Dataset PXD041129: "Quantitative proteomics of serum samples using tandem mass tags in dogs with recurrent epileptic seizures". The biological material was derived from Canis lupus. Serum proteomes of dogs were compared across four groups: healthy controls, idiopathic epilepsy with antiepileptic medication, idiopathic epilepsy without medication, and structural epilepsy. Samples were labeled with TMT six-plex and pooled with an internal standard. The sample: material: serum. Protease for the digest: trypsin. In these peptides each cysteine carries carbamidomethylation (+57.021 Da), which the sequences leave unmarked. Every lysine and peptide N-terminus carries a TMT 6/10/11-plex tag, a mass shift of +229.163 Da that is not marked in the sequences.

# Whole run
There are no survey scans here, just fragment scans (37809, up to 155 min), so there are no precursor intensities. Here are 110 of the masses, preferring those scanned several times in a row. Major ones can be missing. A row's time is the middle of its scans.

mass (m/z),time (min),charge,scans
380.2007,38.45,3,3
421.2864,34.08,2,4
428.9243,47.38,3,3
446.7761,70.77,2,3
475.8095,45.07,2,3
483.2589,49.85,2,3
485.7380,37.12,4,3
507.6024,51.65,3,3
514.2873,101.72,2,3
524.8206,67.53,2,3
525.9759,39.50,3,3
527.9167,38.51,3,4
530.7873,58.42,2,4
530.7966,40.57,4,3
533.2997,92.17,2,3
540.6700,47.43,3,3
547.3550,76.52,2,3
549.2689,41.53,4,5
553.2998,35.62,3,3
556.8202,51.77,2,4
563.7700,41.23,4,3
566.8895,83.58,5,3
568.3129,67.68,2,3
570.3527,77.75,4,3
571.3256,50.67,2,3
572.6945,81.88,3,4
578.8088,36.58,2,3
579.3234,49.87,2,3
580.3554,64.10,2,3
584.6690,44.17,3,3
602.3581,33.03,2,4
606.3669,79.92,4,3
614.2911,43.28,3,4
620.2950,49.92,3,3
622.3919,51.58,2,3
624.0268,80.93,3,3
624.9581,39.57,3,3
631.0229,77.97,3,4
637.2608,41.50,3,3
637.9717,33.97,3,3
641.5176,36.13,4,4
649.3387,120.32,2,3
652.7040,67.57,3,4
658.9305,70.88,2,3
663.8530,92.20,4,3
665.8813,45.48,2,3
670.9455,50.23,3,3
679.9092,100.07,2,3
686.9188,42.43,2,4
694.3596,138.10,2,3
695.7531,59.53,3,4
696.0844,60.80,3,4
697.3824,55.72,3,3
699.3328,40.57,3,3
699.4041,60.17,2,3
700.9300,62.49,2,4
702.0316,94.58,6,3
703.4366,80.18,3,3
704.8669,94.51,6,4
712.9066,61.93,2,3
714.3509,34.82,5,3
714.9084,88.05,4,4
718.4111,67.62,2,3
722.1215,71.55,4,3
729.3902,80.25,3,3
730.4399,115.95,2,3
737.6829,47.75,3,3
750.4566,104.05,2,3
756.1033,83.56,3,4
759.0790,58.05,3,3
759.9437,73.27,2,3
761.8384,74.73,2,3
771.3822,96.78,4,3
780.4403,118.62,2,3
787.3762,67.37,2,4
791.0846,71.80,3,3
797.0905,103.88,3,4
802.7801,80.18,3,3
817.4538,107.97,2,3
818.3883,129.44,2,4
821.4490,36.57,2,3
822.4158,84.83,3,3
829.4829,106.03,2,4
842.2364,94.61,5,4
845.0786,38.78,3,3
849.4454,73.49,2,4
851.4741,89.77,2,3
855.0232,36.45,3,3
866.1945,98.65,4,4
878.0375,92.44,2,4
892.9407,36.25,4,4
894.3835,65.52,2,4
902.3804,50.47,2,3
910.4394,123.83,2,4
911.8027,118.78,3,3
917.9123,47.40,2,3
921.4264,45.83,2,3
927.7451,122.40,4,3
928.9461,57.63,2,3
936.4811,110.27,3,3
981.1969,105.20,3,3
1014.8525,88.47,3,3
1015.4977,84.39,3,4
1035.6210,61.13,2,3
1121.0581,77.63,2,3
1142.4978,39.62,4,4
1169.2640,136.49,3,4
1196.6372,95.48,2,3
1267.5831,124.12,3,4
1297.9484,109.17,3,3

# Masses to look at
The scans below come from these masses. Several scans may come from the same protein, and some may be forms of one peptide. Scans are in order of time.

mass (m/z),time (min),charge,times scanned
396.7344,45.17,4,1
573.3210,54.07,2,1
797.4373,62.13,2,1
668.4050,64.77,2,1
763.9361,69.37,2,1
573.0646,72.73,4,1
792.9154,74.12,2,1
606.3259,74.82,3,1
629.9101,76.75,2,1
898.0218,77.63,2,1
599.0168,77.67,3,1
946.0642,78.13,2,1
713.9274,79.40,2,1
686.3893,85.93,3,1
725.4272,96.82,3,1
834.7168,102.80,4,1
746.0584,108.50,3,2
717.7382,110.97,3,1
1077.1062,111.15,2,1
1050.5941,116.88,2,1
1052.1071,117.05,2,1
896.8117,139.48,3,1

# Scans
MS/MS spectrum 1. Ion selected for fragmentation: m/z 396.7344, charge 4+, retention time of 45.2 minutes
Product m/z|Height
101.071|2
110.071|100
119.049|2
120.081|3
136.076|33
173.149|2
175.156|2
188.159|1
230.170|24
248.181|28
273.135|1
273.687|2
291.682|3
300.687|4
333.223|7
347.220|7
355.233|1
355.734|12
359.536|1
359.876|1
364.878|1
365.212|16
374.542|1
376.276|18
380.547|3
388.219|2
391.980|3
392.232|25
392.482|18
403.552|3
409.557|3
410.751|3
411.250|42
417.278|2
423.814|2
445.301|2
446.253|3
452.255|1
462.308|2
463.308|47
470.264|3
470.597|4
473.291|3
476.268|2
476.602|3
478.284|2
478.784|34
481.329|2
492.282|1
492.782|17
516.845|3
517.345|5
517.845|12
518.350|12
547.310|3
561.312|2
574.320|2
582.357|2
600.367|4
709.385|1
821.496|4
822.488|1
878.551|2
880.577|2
Proposed sequence: none found

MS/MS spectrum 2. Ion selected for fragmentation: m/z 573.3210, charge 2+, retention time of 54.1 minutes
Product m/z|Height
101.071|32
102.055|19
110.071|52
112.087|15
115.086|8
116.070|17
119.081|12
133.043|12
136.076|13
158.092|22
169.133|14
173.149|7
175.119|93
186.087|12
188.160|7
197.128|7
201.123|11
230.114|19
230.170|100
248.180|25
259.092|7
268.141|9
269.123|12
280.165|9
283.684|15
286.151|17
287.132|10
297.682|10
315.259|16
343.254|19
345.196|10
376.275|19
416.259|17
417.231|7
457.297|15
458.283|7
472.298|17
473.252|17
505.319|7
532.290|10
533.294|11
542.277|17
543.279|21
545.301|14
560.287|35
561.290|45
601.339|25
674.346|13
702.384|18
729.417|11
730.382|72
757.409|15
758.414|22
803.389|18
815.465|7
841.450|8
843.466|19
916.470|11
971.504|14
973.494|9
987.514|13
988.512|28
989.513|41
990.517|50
Proposed sequence: IEEEIQR
Certainty: very high
Not ruled out: n/a
Protein: Apolipoprotein B (APOB, A0A8I3S4D1)
Peak assignments: 230.170 intact tag, 175.119 y1, 730.382 b4, 101.071 Imm-Q, 601.339 b3, 158.092 y1-NH3, 343.254 b1, 102.055 Imm-E, 843.466 b5, 803.389 y6, 702.384 a4, 416.259 y3, 286.151 y2-NH3, 472.298 b2, 315.259 a1, 112.087 Imm-R-NH3, 545.301 y4, 674.346 y5, 815.465 a5

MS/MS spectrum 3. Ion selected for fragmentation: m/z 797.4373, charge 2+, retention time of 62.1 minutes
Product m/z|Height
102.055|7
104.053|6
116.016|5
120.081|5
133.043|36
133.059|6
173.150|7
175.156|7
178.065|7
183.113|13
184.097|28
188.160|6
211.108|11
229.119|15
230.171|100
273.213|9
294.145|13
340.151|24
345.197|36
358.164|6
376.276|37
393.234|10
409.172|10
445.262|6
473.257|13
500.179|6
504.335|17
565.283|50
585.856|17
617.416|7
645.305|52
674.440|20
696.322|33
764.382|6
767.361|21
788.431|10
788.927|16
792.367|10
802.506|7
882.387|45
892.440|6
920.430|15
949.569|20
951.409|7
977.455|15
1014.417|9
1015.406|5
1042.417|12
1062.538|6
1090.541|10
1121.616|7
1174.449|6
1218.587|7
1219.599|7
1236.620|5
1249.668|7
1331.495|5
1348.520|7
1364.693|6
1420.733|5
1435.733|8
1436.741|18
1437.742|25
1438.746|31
Proposed sequence: DQGDFQGLQK
Certainty: very high
Not ruled out: n/a
Protein: Apolipoprotein B (APOB, A0A8I3S4D1)
Peak assignments: 230.171 intact tag, 645.305 b4, 376.276 y1, 345.197 b1, 949.569 y6, 674.440 y4, 504.335 y2, 788.927 parent-NH3^2, 920.430 b6, 977.455 b7, 473.257 b2, 792.367 b5, 788.431 parent-H2O^2, 1090.541 b8, 802.506 y5, 1219.599 b9 isotope, 1121.616 y8, 617.416 y3, 1249.668 y9, 1218.587 b9, 892.440 a6, 445.262 a2, 1062.538 a8, 764.382 a5, 120.081 Imm-F

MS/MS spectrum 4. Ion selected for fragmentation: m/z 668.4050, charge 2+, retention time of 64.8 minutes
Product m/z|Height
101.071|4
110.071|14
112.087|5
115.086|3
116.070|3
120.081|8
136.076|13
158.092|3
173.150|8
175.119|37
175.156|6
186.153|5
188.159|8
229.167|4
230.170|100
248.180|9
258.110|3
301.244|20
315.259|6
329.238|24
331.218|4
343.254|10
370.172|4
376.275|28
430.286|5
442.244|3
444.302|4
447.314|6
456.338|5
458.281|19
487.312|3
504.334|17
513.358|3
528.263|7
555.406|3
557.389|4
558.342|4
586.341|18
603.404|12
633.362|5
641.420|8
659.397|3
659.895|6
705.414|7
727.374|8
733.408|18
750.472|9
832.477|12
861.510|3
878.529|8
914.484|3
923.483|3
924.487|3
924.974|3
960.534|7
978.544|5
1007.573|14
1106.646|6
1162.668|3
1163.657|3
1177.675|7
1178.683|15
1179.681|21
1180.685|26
Proposed sequence: VEQFVQK
Certainty: very high
Not ruled out: n/a
Protein: Apolipoprotein B (APOB, A0A8I3S4D1)
Peak assignments: 230.170 intact tag, 376.275 y1, 329.238 b1, 301.244 a1, 458.281 b2, 733.408 b4, 586.341 b3, 504.334 y2, 1007.573 y6, 603.404 y3, 832.477 b5, 750.472 y4, 878.529 y5, 120.081 Imm-F, 705.414 a4, 960.534 b6, 659.895 parent-NH3^2, 430.286 a2, 558.342 a3, 101.071 Imm-Q, 861.510 y5-NH3, 487.312 y2-NH3, 659.397 parent-H2O^2

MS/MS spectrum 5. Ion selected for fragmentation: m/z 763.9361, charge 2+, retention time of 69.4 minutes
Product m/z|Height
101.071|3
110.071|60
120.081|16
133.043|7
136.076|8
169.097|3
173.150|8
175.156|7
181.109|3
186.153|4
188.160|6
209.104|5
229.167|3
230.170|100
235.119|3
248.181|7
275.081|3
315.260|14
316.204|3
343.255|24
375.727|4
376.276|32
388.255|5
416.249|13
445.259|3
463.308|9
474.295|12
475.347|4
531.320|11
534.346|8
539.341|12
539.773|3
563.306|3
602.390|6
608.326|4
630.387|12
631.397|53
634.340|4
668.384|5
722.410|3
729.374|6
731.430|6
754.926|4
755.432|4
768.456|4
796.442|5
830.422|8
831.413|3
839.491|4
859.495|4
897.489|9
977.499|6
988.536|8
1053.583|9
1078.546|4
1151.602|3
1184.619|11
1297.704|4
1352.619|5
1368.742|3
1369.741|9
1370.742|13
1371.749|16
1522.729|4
Proposed sequence: LMGVTQEYK
Certainty: very high
Not ruled out: n/a
Protein: Apolipoprotein B (APOB, A0A8I3S4D1)
Peak assignments: 230.170 intact tag, 376.276 y1, 343.255 b1, 315.260 a1, 474.295 b2, 630.387 b4, 539.341 y2, 531.320 b3, 1184.619 y8, 1053.583 y7, 897.489 y5, 136.076 Imm-Y, 988.536 b7, 731.430 b5, 602.390 a4, 668.384 y3, 796.442 y4, 859.495 b6, 755.432 parent-NH3^2, 754.926 parent-H2O^2, 101.071 Imm-Q, 1151.602 b8
Probably co-isolated: WPSETFTCNVAHPASK [z=3] - 463.308 y2, 534.346 y3, 631.397 y4, 729.374 b4, 768.456 y5, 830.422 b5, 839.491 y6, 977.499 b6, 1078.546 b7, 1352.619 b9, 1522.729 b11

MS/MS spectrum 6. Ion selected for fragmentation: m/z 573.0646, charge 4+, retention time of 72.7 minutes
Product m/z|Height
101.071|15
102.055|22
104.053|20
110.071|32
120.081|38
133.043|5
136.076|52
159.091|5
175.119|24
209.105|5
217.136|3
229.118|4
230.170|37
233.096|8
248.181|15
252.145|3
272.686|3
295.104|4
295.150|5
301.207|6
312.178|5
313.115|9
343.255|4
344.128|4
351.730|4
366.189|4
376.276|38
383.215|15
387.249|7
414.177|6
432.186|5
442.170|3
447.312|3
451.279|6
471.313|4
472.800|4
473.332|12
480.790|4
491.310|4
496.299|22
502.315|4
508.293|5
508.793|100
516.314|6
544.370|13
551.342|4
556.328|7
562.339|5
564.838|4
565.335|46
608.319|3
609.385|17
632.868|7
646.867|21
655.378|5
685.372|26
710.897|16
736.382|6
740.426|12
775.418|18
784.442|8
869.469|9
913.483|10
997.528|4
Proposed sequence: DKAQDLYQEMLLAHR
Certainty: very high
Not ruled out: n/a
Protein: Apolipoprotein B (APOB, A0A8I3S4D1)
Peak assignments: 508.793 b5^2, 136.076 Imm-Y, 565.335 b6^2, 230.170 intact tag, 110.071 Imm-H, 175.119 y1, 102.055 Imm-E, 496.299 y4, 646.867 b7^2, 104.053 Imm-M, 775.418 b9^2, 609.385 y5, 710.897 b8^2, 101.071 Imm-Q, 383.215 y3, 740.426 y6, 869.469 y7, 387.249 b3^2, 556.328 b6-H2O^2, 451.279 b4^2, 312.178 y2, 295.150 y2-NH3, 209.105 int. AH, 997.528 y8, 229.118 int. DL, 366.189 y3-NH3, 351.730 b2^2

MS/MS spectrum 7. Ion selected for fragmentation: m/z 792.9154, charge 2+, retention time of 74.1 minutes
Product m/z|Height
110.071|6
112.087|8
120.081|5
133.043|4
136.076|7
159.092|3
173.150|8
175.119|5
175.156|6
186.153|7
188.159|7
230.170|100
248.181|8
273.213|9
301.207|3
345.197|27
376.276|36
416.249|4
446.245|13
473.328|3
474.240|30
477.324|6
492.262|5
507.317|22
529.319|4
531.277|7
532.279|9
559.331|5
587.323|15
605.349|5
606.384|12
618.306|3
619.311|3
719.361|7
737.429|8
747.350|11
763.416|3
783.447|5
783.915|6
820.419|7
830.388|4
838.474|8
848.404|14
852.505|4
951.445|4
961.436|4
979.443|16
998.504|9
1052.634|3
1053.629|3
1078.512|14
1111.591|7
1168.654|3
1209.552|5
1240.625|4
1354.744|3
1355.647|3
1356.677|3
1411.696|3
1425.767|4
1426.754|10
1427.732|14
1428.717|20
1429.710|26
Proposed sequence: DELCTMVMK
Certainty: very high
Not ruled out: n/a
Protein: Apolipoprotein B (APOB, A0A8I3S4D1)
Peak assignments: 230.170 intact tag, 376.276 y1, 474.240 b2, 345.197 b1, 507.317 y2, 979.443 b6, 587.323 b3, 848.404 b5, 1078.512 b7, 446.245 a2, 606.384 y3, 747.350 b4, 998.504 y6, 838.474 y5, 737.429 y4, 719.361 a4, 1111.591 y7, 783.915 parent-H2O^2, 1209.552 b8, 559.331 a3, 1240.625 y8, 133.043 Imm-C(cam), 951.445 a6, 830.388 b5-H2O, 961.436 b6-H2O

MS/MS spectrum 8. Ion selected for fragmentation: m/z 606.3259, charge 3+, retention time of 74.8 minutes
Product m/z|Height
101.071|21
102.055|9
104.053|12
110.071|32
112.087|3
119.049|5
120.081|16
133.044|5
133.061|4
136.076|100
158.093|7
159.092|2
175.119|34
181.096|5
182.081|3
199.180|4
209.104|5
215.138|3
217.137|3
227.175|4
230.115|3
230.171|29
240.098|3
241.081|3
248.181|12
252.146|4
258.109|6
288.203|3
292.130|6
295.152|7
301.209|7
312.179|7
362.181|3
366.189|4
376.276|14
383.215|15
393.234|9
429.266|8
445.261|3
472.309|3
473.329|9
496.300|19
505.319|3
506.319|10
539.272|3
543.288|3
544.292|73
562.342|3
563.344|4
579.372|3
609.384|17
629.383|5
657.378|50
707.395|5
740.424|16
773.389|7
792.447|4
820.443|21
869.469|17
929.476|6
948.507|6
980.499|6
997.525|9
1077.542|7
Against scan 6, the neutral mass is about 472.27 Da lighter. Shared peaks include scan 6's y1, y2, y3, y4, y5, y6, y7 and y8.
Proposed sequence: AQDLYQEMLLAHR
Certainty: very high
Not ruled out: n/a
Protein: Apolipoprotein B (APOB, A0A8I3S4D1)
Peak assignments: 136.076 Imm-Y, 544.292 b3, 657.378 b4, 175.119 y1, 110.071 Imm-H, 230.171 intact tag, 101.071 Imm-Q, 820.443 b5, 496.300 y4, 609.384 y5, 869.469 y7, 740.424 y6, 383.215 y3, 104.053 Imm-M, 997.525 y8, 102.055 Imm-E, 429.266 b2, 312.179 y2, 1077.542 b7, 301.209 b1, 295.152 y2-NH3, 158.093 y1-NH3, 948.507 b6, 292.130 int. YQ, 980.499 y8-NH3, 258.109 int. QE, 629.383 a4, 209.104 int. AH, 366.189 y3-NH3, 792.447 a5, 227.175 int. LL, 199.180 int. LL-CO, 230.115 int. QE-CO, 112.087 Imm-R-NH3, 240.098 int. QE-H2O

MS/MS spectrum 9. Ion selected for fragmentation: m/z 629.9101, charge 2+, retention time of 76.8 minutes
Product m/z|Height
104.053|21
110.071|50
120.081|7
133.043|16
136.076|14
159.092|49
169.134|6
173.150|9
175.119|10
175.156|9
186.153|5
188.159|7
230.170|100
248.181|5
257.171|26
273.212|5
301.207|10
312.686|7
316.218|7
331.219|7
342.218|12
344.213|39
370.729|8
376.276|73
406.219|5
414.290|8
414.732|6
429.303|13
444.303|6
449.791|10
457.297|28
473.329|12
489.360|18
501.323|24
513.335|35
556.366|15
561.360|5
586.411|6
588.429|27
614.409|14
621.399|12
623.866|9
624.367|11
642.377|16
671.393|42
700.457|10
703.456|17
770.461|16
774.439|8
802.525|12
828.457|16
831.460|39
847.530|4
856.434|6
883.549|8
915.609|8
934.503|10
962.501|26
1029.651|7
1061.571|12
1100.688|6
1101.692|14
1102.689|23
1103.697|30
Proposed sequence: NLVDVLK
Certainty: very high
Not ruled out: n/a
Protein: Apolipoprotein B (APOB, A0A8I3S4D1)
Peak assignments: 230.170 intact tag, 376.276 y1, 671.393 b4, 344.213 b1, 457.297 b2, 588.429 y3, 489.360 y2, 703.456 y4, 770.461 b5, 556.366 b3, 429.303 a2, 621.399 parent-NH3^2, 802.525 y5, 449.791 y6-NH3^2, 915.609 y6, 883.549 b6, 316.218 a1
Probably co-isolated: TLGLCGMVWEHK [z=3] - 444.303 b2, 501.323 b3, 513.335 y2, 614.409 b4, 642.377 y3, 774.439 b5, 828.457 y4, 831.460 b6, 962.501 b7, 1061.571 b8

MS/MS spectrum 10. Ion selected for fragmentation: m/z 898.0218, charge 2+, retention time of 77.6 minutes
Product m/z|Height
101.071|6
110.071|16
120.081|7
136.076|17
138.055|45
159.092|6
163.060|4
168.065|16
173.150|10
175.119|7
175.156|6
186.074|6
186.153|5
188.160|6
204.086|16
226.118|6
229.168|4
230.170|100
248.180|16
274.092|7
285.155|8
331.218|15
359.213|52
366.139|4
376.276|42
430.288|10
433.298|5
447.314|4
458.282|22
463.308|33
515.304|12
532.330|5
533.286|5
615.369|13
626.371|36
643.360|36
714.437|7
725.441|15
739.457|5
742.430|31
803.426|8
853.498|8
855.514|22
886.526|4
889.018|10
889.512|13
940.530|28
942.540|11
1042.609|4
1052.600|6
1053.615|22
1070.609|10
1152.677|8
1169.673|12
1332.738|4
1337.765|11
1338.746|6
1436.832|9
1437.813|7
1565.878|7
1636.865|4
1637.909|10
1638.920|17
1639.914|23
Proposed sequence: EVGQVLSQVYSK
Certainty: very high
Not ruled out: n/a
Protein: Apolipoprotein B (APOB, A0A8I3S4D1)
Peak assignments: 230.170 intact tag, 359.213 b1, 376.276 y1, 626.371 y3, 643.360 b4, 463.308 y2, 742.430 b5, 940.530 y6, 1053.615 y7, 458.282 b2, 855.514 b6, 136.076 Imm-Y, 331.218 a1, 725.441 y4, 889.512 parent-NH3^2, 615.369 a4, 515.304 b3, 1169.673 b9, 1337.765 y10, 942.540 b7, 889.018 parent-H2O^2, 430.288 a2, 1070.609 b8, 1436.832 y11, 285.155 int. VGQ, 1152.677 y8, 853.498 y5, 714.437 a5, 1052.600 b8-H2O, 101.071 Imm-Q, 1332.738 b10, 1042.609 a8

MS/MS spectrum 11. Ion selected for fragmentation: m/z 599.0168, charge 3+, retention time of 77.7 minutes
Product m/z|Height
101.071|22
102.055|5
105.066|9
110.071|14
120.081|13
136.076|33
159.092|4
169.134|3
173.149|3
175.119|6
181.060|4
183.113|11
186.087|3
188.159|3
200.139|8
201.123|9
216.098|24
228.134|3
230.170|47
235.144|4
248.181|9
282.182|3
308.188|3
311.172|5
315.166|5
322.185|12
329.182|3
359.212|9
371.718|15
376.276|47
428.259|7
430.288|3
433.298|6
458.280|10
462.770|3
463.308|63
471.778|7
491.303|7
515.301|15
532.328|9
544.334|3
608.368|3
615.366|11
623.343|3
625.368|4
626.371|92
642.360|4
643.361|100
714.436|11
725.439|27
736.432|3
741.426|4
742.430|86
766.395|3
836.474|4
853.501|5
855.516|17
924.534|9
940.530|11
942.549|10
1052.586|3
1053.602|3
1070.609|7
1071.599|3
Same neutral mass as scan 10, in a different charge state and at about the same time. Shared peaks include scan 10's b8, y1, y2, y3, y4, y5, y6 and y7.
Proposed sequence: EVGQVLSQVYSK
Certainty: very high
Not ruled out: n/a
Protein: Apolipoprotein B (APOB, A0A8I3S4D1)
Peak assignments: 643.361 b4, 626.371 y3, 742.430 b5, 463.308 y2, 230.170 intact tag, 376.276 y1, 136.076 Imm-Y, 725.439 y4, 216.098 int. SQ, 101.071 Imm-Q, 855.516 b6, 515.301 b3, 615.366 a4, 714.436 a5, 183.113 int. LS-H2O, 940.530 y6, 458.280 b2, 942.549 b7, 924.534 b7-H2O, 359.212 b1, 201.123 int. LS, 200.139 int. QV-CO, 1070.609 b8, 853.501 y5, 315.166 int. SQV, 102.055 Imm-E, 311.172 int. LSQ-H2O, 836.474 y5-NH3, 1052.586 b8-H2O, 186.087 int. GQ, 228.134 int. QV, 608.368 y3-H2O, 329.182 int. LSQ, 430.288 a2, 1053.602 y7

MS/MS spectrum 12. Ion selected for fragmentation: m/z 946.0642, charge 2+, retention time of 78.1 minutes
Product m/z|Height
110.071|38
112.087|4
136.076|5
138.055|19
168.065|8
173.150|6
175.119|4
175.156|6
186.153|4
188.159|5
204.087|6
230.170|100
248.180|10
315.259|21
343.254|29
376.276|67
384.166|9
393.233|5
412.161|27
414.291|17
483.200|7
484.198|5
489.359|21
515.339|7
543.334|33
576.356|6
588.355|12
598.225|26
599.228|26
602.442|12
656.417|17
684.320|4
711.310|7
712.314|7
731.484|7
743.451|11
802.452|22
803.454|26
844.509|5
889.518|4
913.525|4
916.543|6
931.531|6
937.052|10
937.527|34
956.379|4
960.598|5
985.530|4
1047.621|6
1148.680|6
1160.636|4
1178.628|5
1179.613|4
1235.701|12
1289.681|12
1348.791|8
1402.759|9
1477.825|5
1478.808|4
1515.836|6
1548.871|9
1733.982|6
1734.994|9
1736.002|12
Proposed sequence: IAELSTSTQEIIK
Certainty: very high
Not ruled out: n/a
Protein: Apolipoprotein B (APOB, A0A8I3S4D1)
Peak assignments: 230.170 intact tag, 376.276 y1, 543.334 b3, 343.254 b1, 489.359 y2, 315.259 a1, 656.417 b4, 414.291 b2, 602.442 y3, 1289.681 b10, 1235.701 y9, 743.451 b5, 937.052 parent-H2O^2, 1402.759 b11, 1548.871 y12, 1348.791 y10, 731.484 y4, 515.339 a3, 931.531 b7, 1148.680 y8, 1047.621 y7, 1515.836 b12, 960.598 y6, 1477.825 y11, 844.509 b6, 1160.636 b9, 913.525 b7-H2O

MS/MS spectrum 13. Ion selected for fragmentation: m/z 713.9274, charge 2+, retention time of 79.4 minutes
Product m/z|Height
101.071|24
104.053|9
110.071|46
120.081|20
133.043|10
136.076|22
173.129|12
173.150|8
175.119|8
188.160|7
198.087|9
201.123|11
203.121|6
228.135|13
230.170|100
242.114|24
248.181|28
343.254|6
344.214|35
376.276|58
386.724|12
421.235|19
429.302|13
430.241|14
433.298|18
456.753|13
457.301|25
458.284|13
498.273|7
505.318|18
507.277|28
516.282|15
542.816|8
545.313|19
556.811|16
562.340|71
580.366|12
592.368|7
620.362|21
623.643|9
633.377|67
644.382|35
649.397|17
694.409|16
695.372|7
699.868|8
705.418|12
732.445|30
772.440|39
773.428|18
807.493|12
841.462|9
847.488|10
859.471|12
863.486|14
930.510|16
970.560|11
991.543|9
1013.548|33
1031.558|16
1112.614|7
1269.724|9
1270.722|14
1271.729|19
Proposed sequence: NLYLNFGK
Certainty: very high
Not ruled out: n/a
Protein: Apolipoprotein B (APOB, A0A8I3S4D1)
Peak assignments: 230.170 intact tag, 376.276 y1, 344.214 b1, 457.301 b2, 136.076 Imm-Y, 620.362 b3, 120.081 Imm-F, 433.298 y2, 694.409 y4, 429.302 a2, 580.366 y3, 807.493 y5, 705.418 parent-NH3^2, 970.560 y6, 847.488 b5, 592.368 a3

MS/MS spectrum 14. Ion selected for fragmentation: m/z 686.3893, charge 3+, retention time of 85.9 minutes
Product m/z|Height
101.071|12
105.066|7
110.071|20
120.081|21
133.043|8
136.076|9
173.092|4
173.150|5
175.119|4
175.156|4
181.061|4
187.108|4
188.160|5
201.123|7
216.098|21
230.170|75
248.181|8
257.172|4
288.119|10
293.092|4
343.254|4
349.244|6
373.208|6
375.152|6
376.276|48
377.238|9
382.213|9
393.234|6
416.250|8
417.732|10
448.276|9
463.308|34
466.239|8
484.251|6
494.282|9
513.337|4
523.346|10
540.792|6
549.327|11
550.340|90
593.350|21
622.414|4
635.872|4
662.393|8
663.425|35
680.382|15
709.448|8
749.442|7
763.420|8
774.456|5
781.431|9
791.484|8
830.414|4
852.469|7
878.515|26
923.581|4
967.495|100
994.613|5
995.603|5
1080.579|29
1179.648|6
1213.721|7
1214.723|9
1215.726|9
Proposed sequence: YTVSTADLVSQLSSK
Certainty: very high
Not ruled out: n/a
Protein: Apolipoprotein B (APOB, A0A8I3S4D1)
Peak assignments: 967.495 b7, 550.340 y3, 230.170 intact tag, 376.276 y1, 663.425 y4, 463.308 y2, 1080.579 b8, 878.515 y6, 216.098 int. SQ, 593.350 b3, 680.382 b4, 101.071 Imm-Q, 288.119 int. TAD, 494.282 b2, 136.076 Imm-Y, 781.431 b5, 763.420 b5-H2O, 791.484 y5, 201.123 int. TV, 852.469 b6, 375.152 int. STAD, 1179.648 b9, 393.234 b1, 774.456 y5-NH3, 187.108 int. VS, 173.092 int. TA

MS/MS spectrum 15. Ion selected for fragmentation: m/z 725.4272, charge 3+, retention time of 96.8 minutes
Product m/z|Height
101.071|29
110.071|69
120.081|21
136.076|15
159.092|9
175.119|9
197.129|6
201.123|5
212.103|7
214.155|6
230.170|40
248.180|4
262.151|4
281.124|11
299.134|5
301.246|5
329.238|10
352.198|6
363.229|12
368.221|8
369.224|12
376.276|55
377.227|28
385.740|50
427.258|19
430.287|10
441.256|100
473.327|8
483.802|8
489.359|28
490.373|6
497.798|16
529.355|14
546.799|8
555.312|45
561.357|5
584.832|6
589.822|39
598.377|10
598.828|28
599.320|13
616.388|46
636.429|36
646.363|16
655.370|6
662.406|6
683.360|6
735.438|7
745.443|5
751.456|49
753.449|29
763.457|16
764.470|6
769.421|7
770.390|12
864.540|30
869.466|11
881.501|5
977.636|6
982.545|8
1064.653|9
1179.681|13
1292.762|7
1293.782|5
Proposed sequence: VTVSHQIDSLIDFLK at M+1
Certainty: very high
Not ruled out: n/a
Protein: Apolipoprotein B (APOB, A0A8I3S4D1)
Peak assignments: 441.256 b6^2, 110.071 Imm-H, 376.276 y1, 751.456 y4, 616.388 b4, 555.312 b8^2, 230.170 intact tag, 589.822 b9-H2O^2, 636.429 y3, 864.540 y5, 753.449 b5, 101.071 Imm-Q, 489.359 y2, 377.227 b5^2, 598.828 b9^2, 120.081 Imm-F, 497.798 b7^2, 646.363 b10-H2O^2, 529.355 b3, 1179.681 y8, 598.377 b4-H2O, 430.287 b2, 329.238 b1, 1064.653 y7, 368.221 b5-H2O^2, 546.799 b8-NH3^2, 769.421 b12^2, 735.438 b5-H2O, 1292.762 y9, 655.370 b10^2, 881.501 b6, 201.123 int. TV, 301.246 a1

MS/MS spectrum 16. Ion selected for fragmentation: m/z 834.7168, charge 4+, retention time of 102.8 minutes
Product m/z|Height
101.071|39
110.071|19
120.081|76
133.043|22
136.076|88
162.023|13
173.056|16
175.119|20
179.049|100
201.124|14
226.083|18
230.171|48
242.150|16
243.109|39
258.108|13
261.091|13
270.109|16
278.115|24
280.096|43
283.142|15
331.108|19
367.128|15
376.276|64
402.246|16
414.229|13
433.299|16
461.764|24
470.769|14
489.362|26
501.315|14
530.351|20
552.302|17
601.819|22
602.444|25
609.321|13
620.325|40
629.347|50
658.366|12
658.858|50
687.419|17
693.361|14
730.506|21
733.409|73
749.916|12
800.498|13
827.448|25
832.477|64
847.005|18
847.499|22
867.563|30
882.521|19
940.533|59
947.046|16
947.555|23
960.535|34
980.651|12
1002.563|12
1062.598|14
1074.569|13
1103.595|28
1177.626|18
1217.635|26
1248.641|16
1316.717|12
Proposed sequence: FNELVQNQLQEASQQLQQLHQIIK
Certainty: very high
Not ruled out: n/a
Protein: Apolipoprotein B (APOB, A0A8I3S4D1)
Peak assignments: 120.081 Imm-F, 733.409 b4, 832.477 b5, 376.276 y1, 230.171 intact tag, 620.325 b3, 101.071 Imm-Q, 960.535 b6, 867.563 y5, 489.362 y2, 602.444 y3, 947.555 y14^2 isotope, 730.506 y4, 882.521 y13^2, 110.071 Imm-H, 847.005 y12^2, 947.046 y14^2, 1074.569 b7, 1002.563 y15-NH3^2, 980.651 y6

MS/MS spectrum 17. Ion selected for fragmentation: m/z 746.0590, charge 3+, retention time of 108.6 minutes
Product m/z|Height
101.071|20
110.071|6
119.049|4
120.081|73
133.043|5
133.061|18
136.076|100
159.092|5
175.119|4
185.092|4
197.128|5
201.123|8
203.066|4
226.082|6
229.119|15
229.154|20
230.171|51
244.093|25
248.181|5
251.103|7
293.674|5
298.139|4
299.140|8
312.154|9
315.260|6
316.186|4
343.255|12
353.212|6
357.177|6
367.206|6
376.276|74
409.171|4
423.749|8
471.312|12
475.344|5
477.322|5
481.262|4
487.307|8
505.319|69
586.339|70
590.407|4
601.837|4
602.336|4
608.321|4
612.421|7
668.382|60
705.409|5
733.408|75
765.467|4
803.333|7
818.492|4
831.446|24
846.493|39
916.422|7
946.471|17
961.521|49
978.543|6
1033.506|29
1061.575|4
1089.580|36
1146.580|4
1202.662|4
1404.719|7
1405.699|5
Proposed sequence: LQDFLDQLSDYYEK at M+1
Certainty: very high
Not ruled out: n/a
Protein: Apolipoprotein B (APOB, A0A8I3S4D1)
Peak assignments: 136.076 Imm-Y, 733.408 b4, 376.276 y1, 120.081 Imm-F, 586.339 b3, 505.319 y2, 668.382 y3, 230.171 intact tag, 961.521 b6, 846.493 b5, 1089.580 b7, 1033.506 y6, 244.093 int. QD, 831.446 y4, 101.071 Imm-Q, 946.471 y5, 229.119 int. LD, 343.255 b1, 471.312 b2, 201.123 int. LS, 487.307 y2-H2O, 1404.719 b10, 357.177 int. LDQ, 315.260 a1, 705.409 a4, 818.492 a5, 1146.580 y7, 203.066 int. SD, 1202.662 b8

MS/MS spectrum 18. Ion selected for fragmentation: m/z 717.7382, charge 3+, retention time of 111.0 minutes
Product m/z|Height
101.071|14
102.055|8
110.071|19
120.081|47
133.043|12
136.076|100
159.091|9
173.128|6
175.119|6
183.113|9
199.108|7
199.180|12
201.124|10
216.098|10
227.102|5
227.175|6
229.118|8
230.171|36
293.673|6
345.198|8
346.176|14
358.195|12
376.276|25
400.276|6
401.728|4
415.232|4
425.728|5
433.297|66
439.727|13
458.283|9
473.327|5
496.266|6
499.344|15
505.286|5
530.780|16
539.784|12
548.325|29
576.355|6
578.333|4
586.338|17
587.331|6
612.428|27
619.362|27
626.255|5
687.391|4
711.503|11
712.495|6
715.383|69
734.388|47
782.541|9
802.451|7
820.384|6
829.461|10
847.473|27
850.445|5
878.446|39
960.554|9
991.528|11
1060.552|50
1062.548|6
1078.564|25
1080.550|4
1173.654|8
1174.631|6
Proposed sequence: DIQEYLSILIDADGK
Certainty: very high
Not ruled out: n/a
Protein: Apolipoprotein B (APOB, A0A8I3S4D1)
Peak assignments: 136.076 Imm-Y, 715.383 b4, 433.297 y2, 1060.552 b7-H2O, 734.388 y5, 878.446 b5, 230.171 intact tag, 548.325 y3, 847.473 y6, 619.362 y4, 1078.564 b7, 376.276 y1, 586.338 b3, 101.071 Imm-Q, 199.180 int. IL-CO, 991.528 b6, 829.461 y6-H2O, 201.124 int. LS, 960.554 y7, 458.283 b2, 183.113 int. LS-H2O, 229.118 int. ID, 102.055 Imm-E, 345.198 b1, 227.175 int. IL, 173.128 int. LS-CO, 850.445 a5, 687.391 a4, 415.232 y6-H2O^2

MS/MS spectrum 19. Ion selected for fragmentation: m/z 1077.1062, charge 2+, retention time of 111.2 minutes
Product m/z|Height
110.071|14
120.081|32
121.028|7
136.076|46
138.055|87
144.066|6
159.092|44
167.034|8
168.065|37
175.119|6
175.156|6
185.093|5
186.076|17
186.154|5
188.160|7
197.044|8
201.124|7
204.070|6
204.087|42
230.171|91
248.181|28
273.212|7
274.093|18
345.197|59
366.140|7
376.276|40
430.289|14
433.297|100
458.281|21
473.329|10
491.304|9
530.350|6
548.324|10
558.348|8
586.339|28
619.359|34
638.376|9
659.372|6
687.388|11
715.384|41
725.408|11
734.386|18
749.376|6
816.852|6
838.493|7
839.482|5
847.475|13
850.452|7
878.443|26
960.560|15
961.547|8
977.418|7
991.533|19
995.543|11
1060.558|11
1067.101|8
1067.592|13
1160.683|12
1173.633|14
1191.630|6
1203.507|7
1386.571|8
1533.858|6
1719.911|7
Proposed sequence: DIQEYLSILIDADGK at M+2
Certainty: very high
Not ruled out: n/a
Protein: Apolipoprotein B (APOB, A0A8I3S4D1)
Peak assignments: 433.297 y2, 230.171 intact tag, 345.197 b1, 136.076 Imm-Y, 715.384 b4, 376.276 y1, 619.359 y4, 586.339 b3, 878.443 b5, 458.281 b2, 991.533 b6, 734.386 y5, 960.560 y7, 430.289 a2, 1173.633 b8-H2O, 1067.592 parent-NH3^2, 847.475 y6, 1160.683 y9, 1060.558 b7-H2O, 687.388 a4, 548.324 y3, 558.348 a3, 1067.101 parent-H2O^2, 850.452 a5, 201.124 int. LS, 1191.630 b8

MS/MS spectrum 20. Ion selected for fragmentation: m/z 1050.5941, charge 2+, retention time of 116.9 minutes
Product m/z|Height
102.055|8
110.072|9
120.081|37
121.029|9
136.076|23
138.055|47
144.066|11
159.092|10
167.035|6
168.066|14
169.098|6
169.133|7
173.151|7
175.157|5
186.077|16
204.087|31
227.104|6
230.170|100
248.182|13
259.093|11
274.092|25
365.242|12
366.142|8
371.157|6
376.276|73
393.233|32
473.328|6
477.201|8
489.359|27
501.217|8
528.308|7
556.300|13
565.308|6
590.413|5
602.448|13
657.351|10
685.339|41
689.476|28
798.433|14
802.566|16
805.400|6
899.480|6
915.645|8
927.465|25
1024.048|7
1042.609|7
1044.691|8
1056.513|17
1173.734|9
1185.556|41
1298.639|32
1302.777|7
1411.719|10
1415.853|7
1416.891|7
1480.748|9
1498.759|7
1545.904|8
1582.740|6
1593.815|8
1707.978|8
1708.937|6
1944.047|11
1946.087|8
Proposed sequence: YYELEEEIISLIK
Certainty: very high
Not ruled out: n/a
Protein: Apolipoprotein B (APOB, A0A8I3S4D1)
Peak assignments: 230.170 intact tag, 376.276 y1, 685.339 b3, 1185.556 b7, 1298.639 b8, 393.233 b1, 689.476 y4, 489.359 y2, 927.465 b5, 136.076 Imm-Y, 1056.513 b6, 802.566 y5, 798.433 b4, 602.448 y3, 556.300 b2, 365.242 a1, 259.093 int. EE, 657.351 a3, 1411.719 b9, 1480.748 b10-H2O, 1173.734 y8, 915.645 y6, 1593.815 b11-H2O, 1707.978 y12, 501.217 int. ELEE, 1044.691 y7, 102.055 Imm-E, 1302.777 y9, 1498.759 b10, 528.308 a2, 1415.853 y10, 899.480 a5

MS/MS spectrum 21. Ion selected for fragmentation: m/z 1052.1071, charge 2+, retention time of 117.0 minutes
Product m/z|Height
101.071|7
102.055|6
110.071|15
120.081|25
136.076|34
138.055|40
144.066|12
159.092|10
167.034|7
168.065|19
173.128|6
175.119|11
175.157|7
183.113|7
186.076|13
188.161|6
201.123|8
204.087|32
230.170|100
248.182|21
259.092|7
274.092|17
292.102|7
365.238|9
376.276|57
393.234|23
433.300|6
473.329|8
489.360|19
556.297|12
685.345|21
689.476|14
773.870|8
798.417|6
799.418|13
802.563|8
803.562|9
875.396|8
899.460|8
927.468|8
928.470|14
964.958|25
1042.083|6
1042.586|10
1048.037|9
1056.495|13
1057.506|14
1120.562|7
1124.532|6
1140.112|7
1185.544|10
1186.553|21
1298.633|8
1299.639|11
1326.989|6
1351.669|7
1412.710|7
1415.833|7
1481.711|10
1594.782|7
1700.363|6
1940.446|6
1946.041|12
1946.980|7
Proposed sequence: YYELEEEIISLIK at M+3
Certainty: very high
Not ruled out: n/a
Protein: Apolipoprotein B (APOB, A0A8I3S4D1)
Peak assignments: 230.170 intact tag, 376.276 y1, 136.076 Imm-Y, 393.234 b1, 1186.553 b7 isotope, 685.345 b3, 489.360 y2, 689.476 y4, 1057.506 b6 isotope, 928.470 b5 isotope, 799.418 b4 isotope, 1056.495 b6, 556.297 b2, 1299.639 b8 isotope, 1042.586 parent-NH3^2 isotope, 1185.544 b7, 803.562 y5 isotope, 365.238 a1, 1298.633 b8, 927.468 b5, 802.563 y5, 1415.833 y10, 102.055 Imm-E, 1042.083 parent-NH3^2, 798.417 b4

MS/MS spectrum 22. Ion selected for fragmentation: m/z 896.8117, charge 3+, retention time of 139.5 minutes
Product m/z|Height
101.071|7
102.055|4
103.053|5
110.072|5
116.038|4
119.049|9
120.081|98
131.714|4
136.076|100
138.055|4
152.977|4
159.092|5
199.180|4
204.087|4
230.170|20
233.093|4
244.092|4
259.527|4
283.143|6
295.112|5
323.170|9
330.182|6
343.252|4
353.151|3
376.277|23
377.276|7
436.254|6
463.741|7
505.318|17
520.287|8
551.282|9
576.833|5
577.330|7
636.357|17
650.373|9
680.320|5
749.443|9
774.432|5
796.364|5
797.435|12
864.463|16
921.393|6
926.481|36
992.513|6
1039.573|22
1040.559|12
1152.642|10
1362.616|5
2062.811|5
Proposed sequence: IYSGFEILFSYFQDLMEK
Certainty: high
Not ruled out: n/a
Protein: Apolipoprotein B (APOB, A0A8I3S4D1)
Peak assignments: 136.076 Imm-Y, 120.081 Imm-F, 926.481 b6, 376.277 y1, 1039.573 b7, 230.170 intact tag, 505.318 y2, 636.357 y3, 864.463 y5, 797.435 b5, 1152.642 b8, 650.373 b4, 749.443 y4, 101.071 Imm-Q, 992.513 y6, 244.092 int. QD, 343.252 b1, 102.055 Imm-E

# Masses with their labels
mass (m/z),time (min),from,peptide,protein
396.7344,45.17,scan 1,unknown,-
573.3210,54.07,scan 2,IEEEIQR,APOB
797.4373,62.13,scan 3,DQGDFQGLQK,APOB
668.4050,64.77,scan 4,VEQFVQK,APOB
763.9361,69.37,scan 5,LMGVTQEYK,APOB
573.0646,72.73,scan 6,DKAQDLYQEMLLAHR,APOB
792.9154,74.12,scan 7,DELCTMVMK,APOB
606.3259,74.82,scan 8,AQDLYQEMLLAHR,APOB
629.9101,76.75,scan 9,NLVDVLK,APOB
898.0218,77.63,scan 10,EVGQVLSQVYSK,APOB
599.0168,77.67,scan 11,EVGQVLSQVYSK,APOB
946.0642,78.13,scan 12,IAELSTSTQEIIK,APOB
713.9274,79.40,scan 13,NLYLNFGK,APOB
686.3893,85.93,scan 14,YTVSTADLVSQLSSK,APOB
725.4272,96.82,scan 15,VTVSHQIDSLIDFLK at M+1,APOB
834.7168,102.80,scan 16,FNELVQNQLQEASQQLQQLHQIIK,APOB
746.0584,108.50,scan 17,LQDFLDQLSDYYEK at M+1,APOB
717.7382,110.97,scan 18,DIQEYLSILIDADGK,APOB
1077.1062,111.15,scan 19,DIQEYLSILIDADGK at M+2,APOB
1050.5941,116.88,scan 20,YYELEEEIISLIK,APOB
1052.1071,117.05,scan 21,YYELEEEIISLIK at M+3,APOB
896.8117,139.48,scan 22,IYSGFEILFSYFQDLMEK,APOB

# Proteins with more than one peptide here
- Scans 2, 3, 4, 5, 6, 7, 8, 9, 10, 11, 12, 13, 14, 15, 16, 17, 18, 19, 20, 21 and 22: 18 peptides of Apolipoprotein B (APOB, A0A8I3S4D1). These scans cover residues 4016-4040, 4046-4069, 4085-4123, 4191-4197, 4232-4263, 4281-4300, 4306-4342, 4347-4359 and 4380-4393 of its 4446 residues.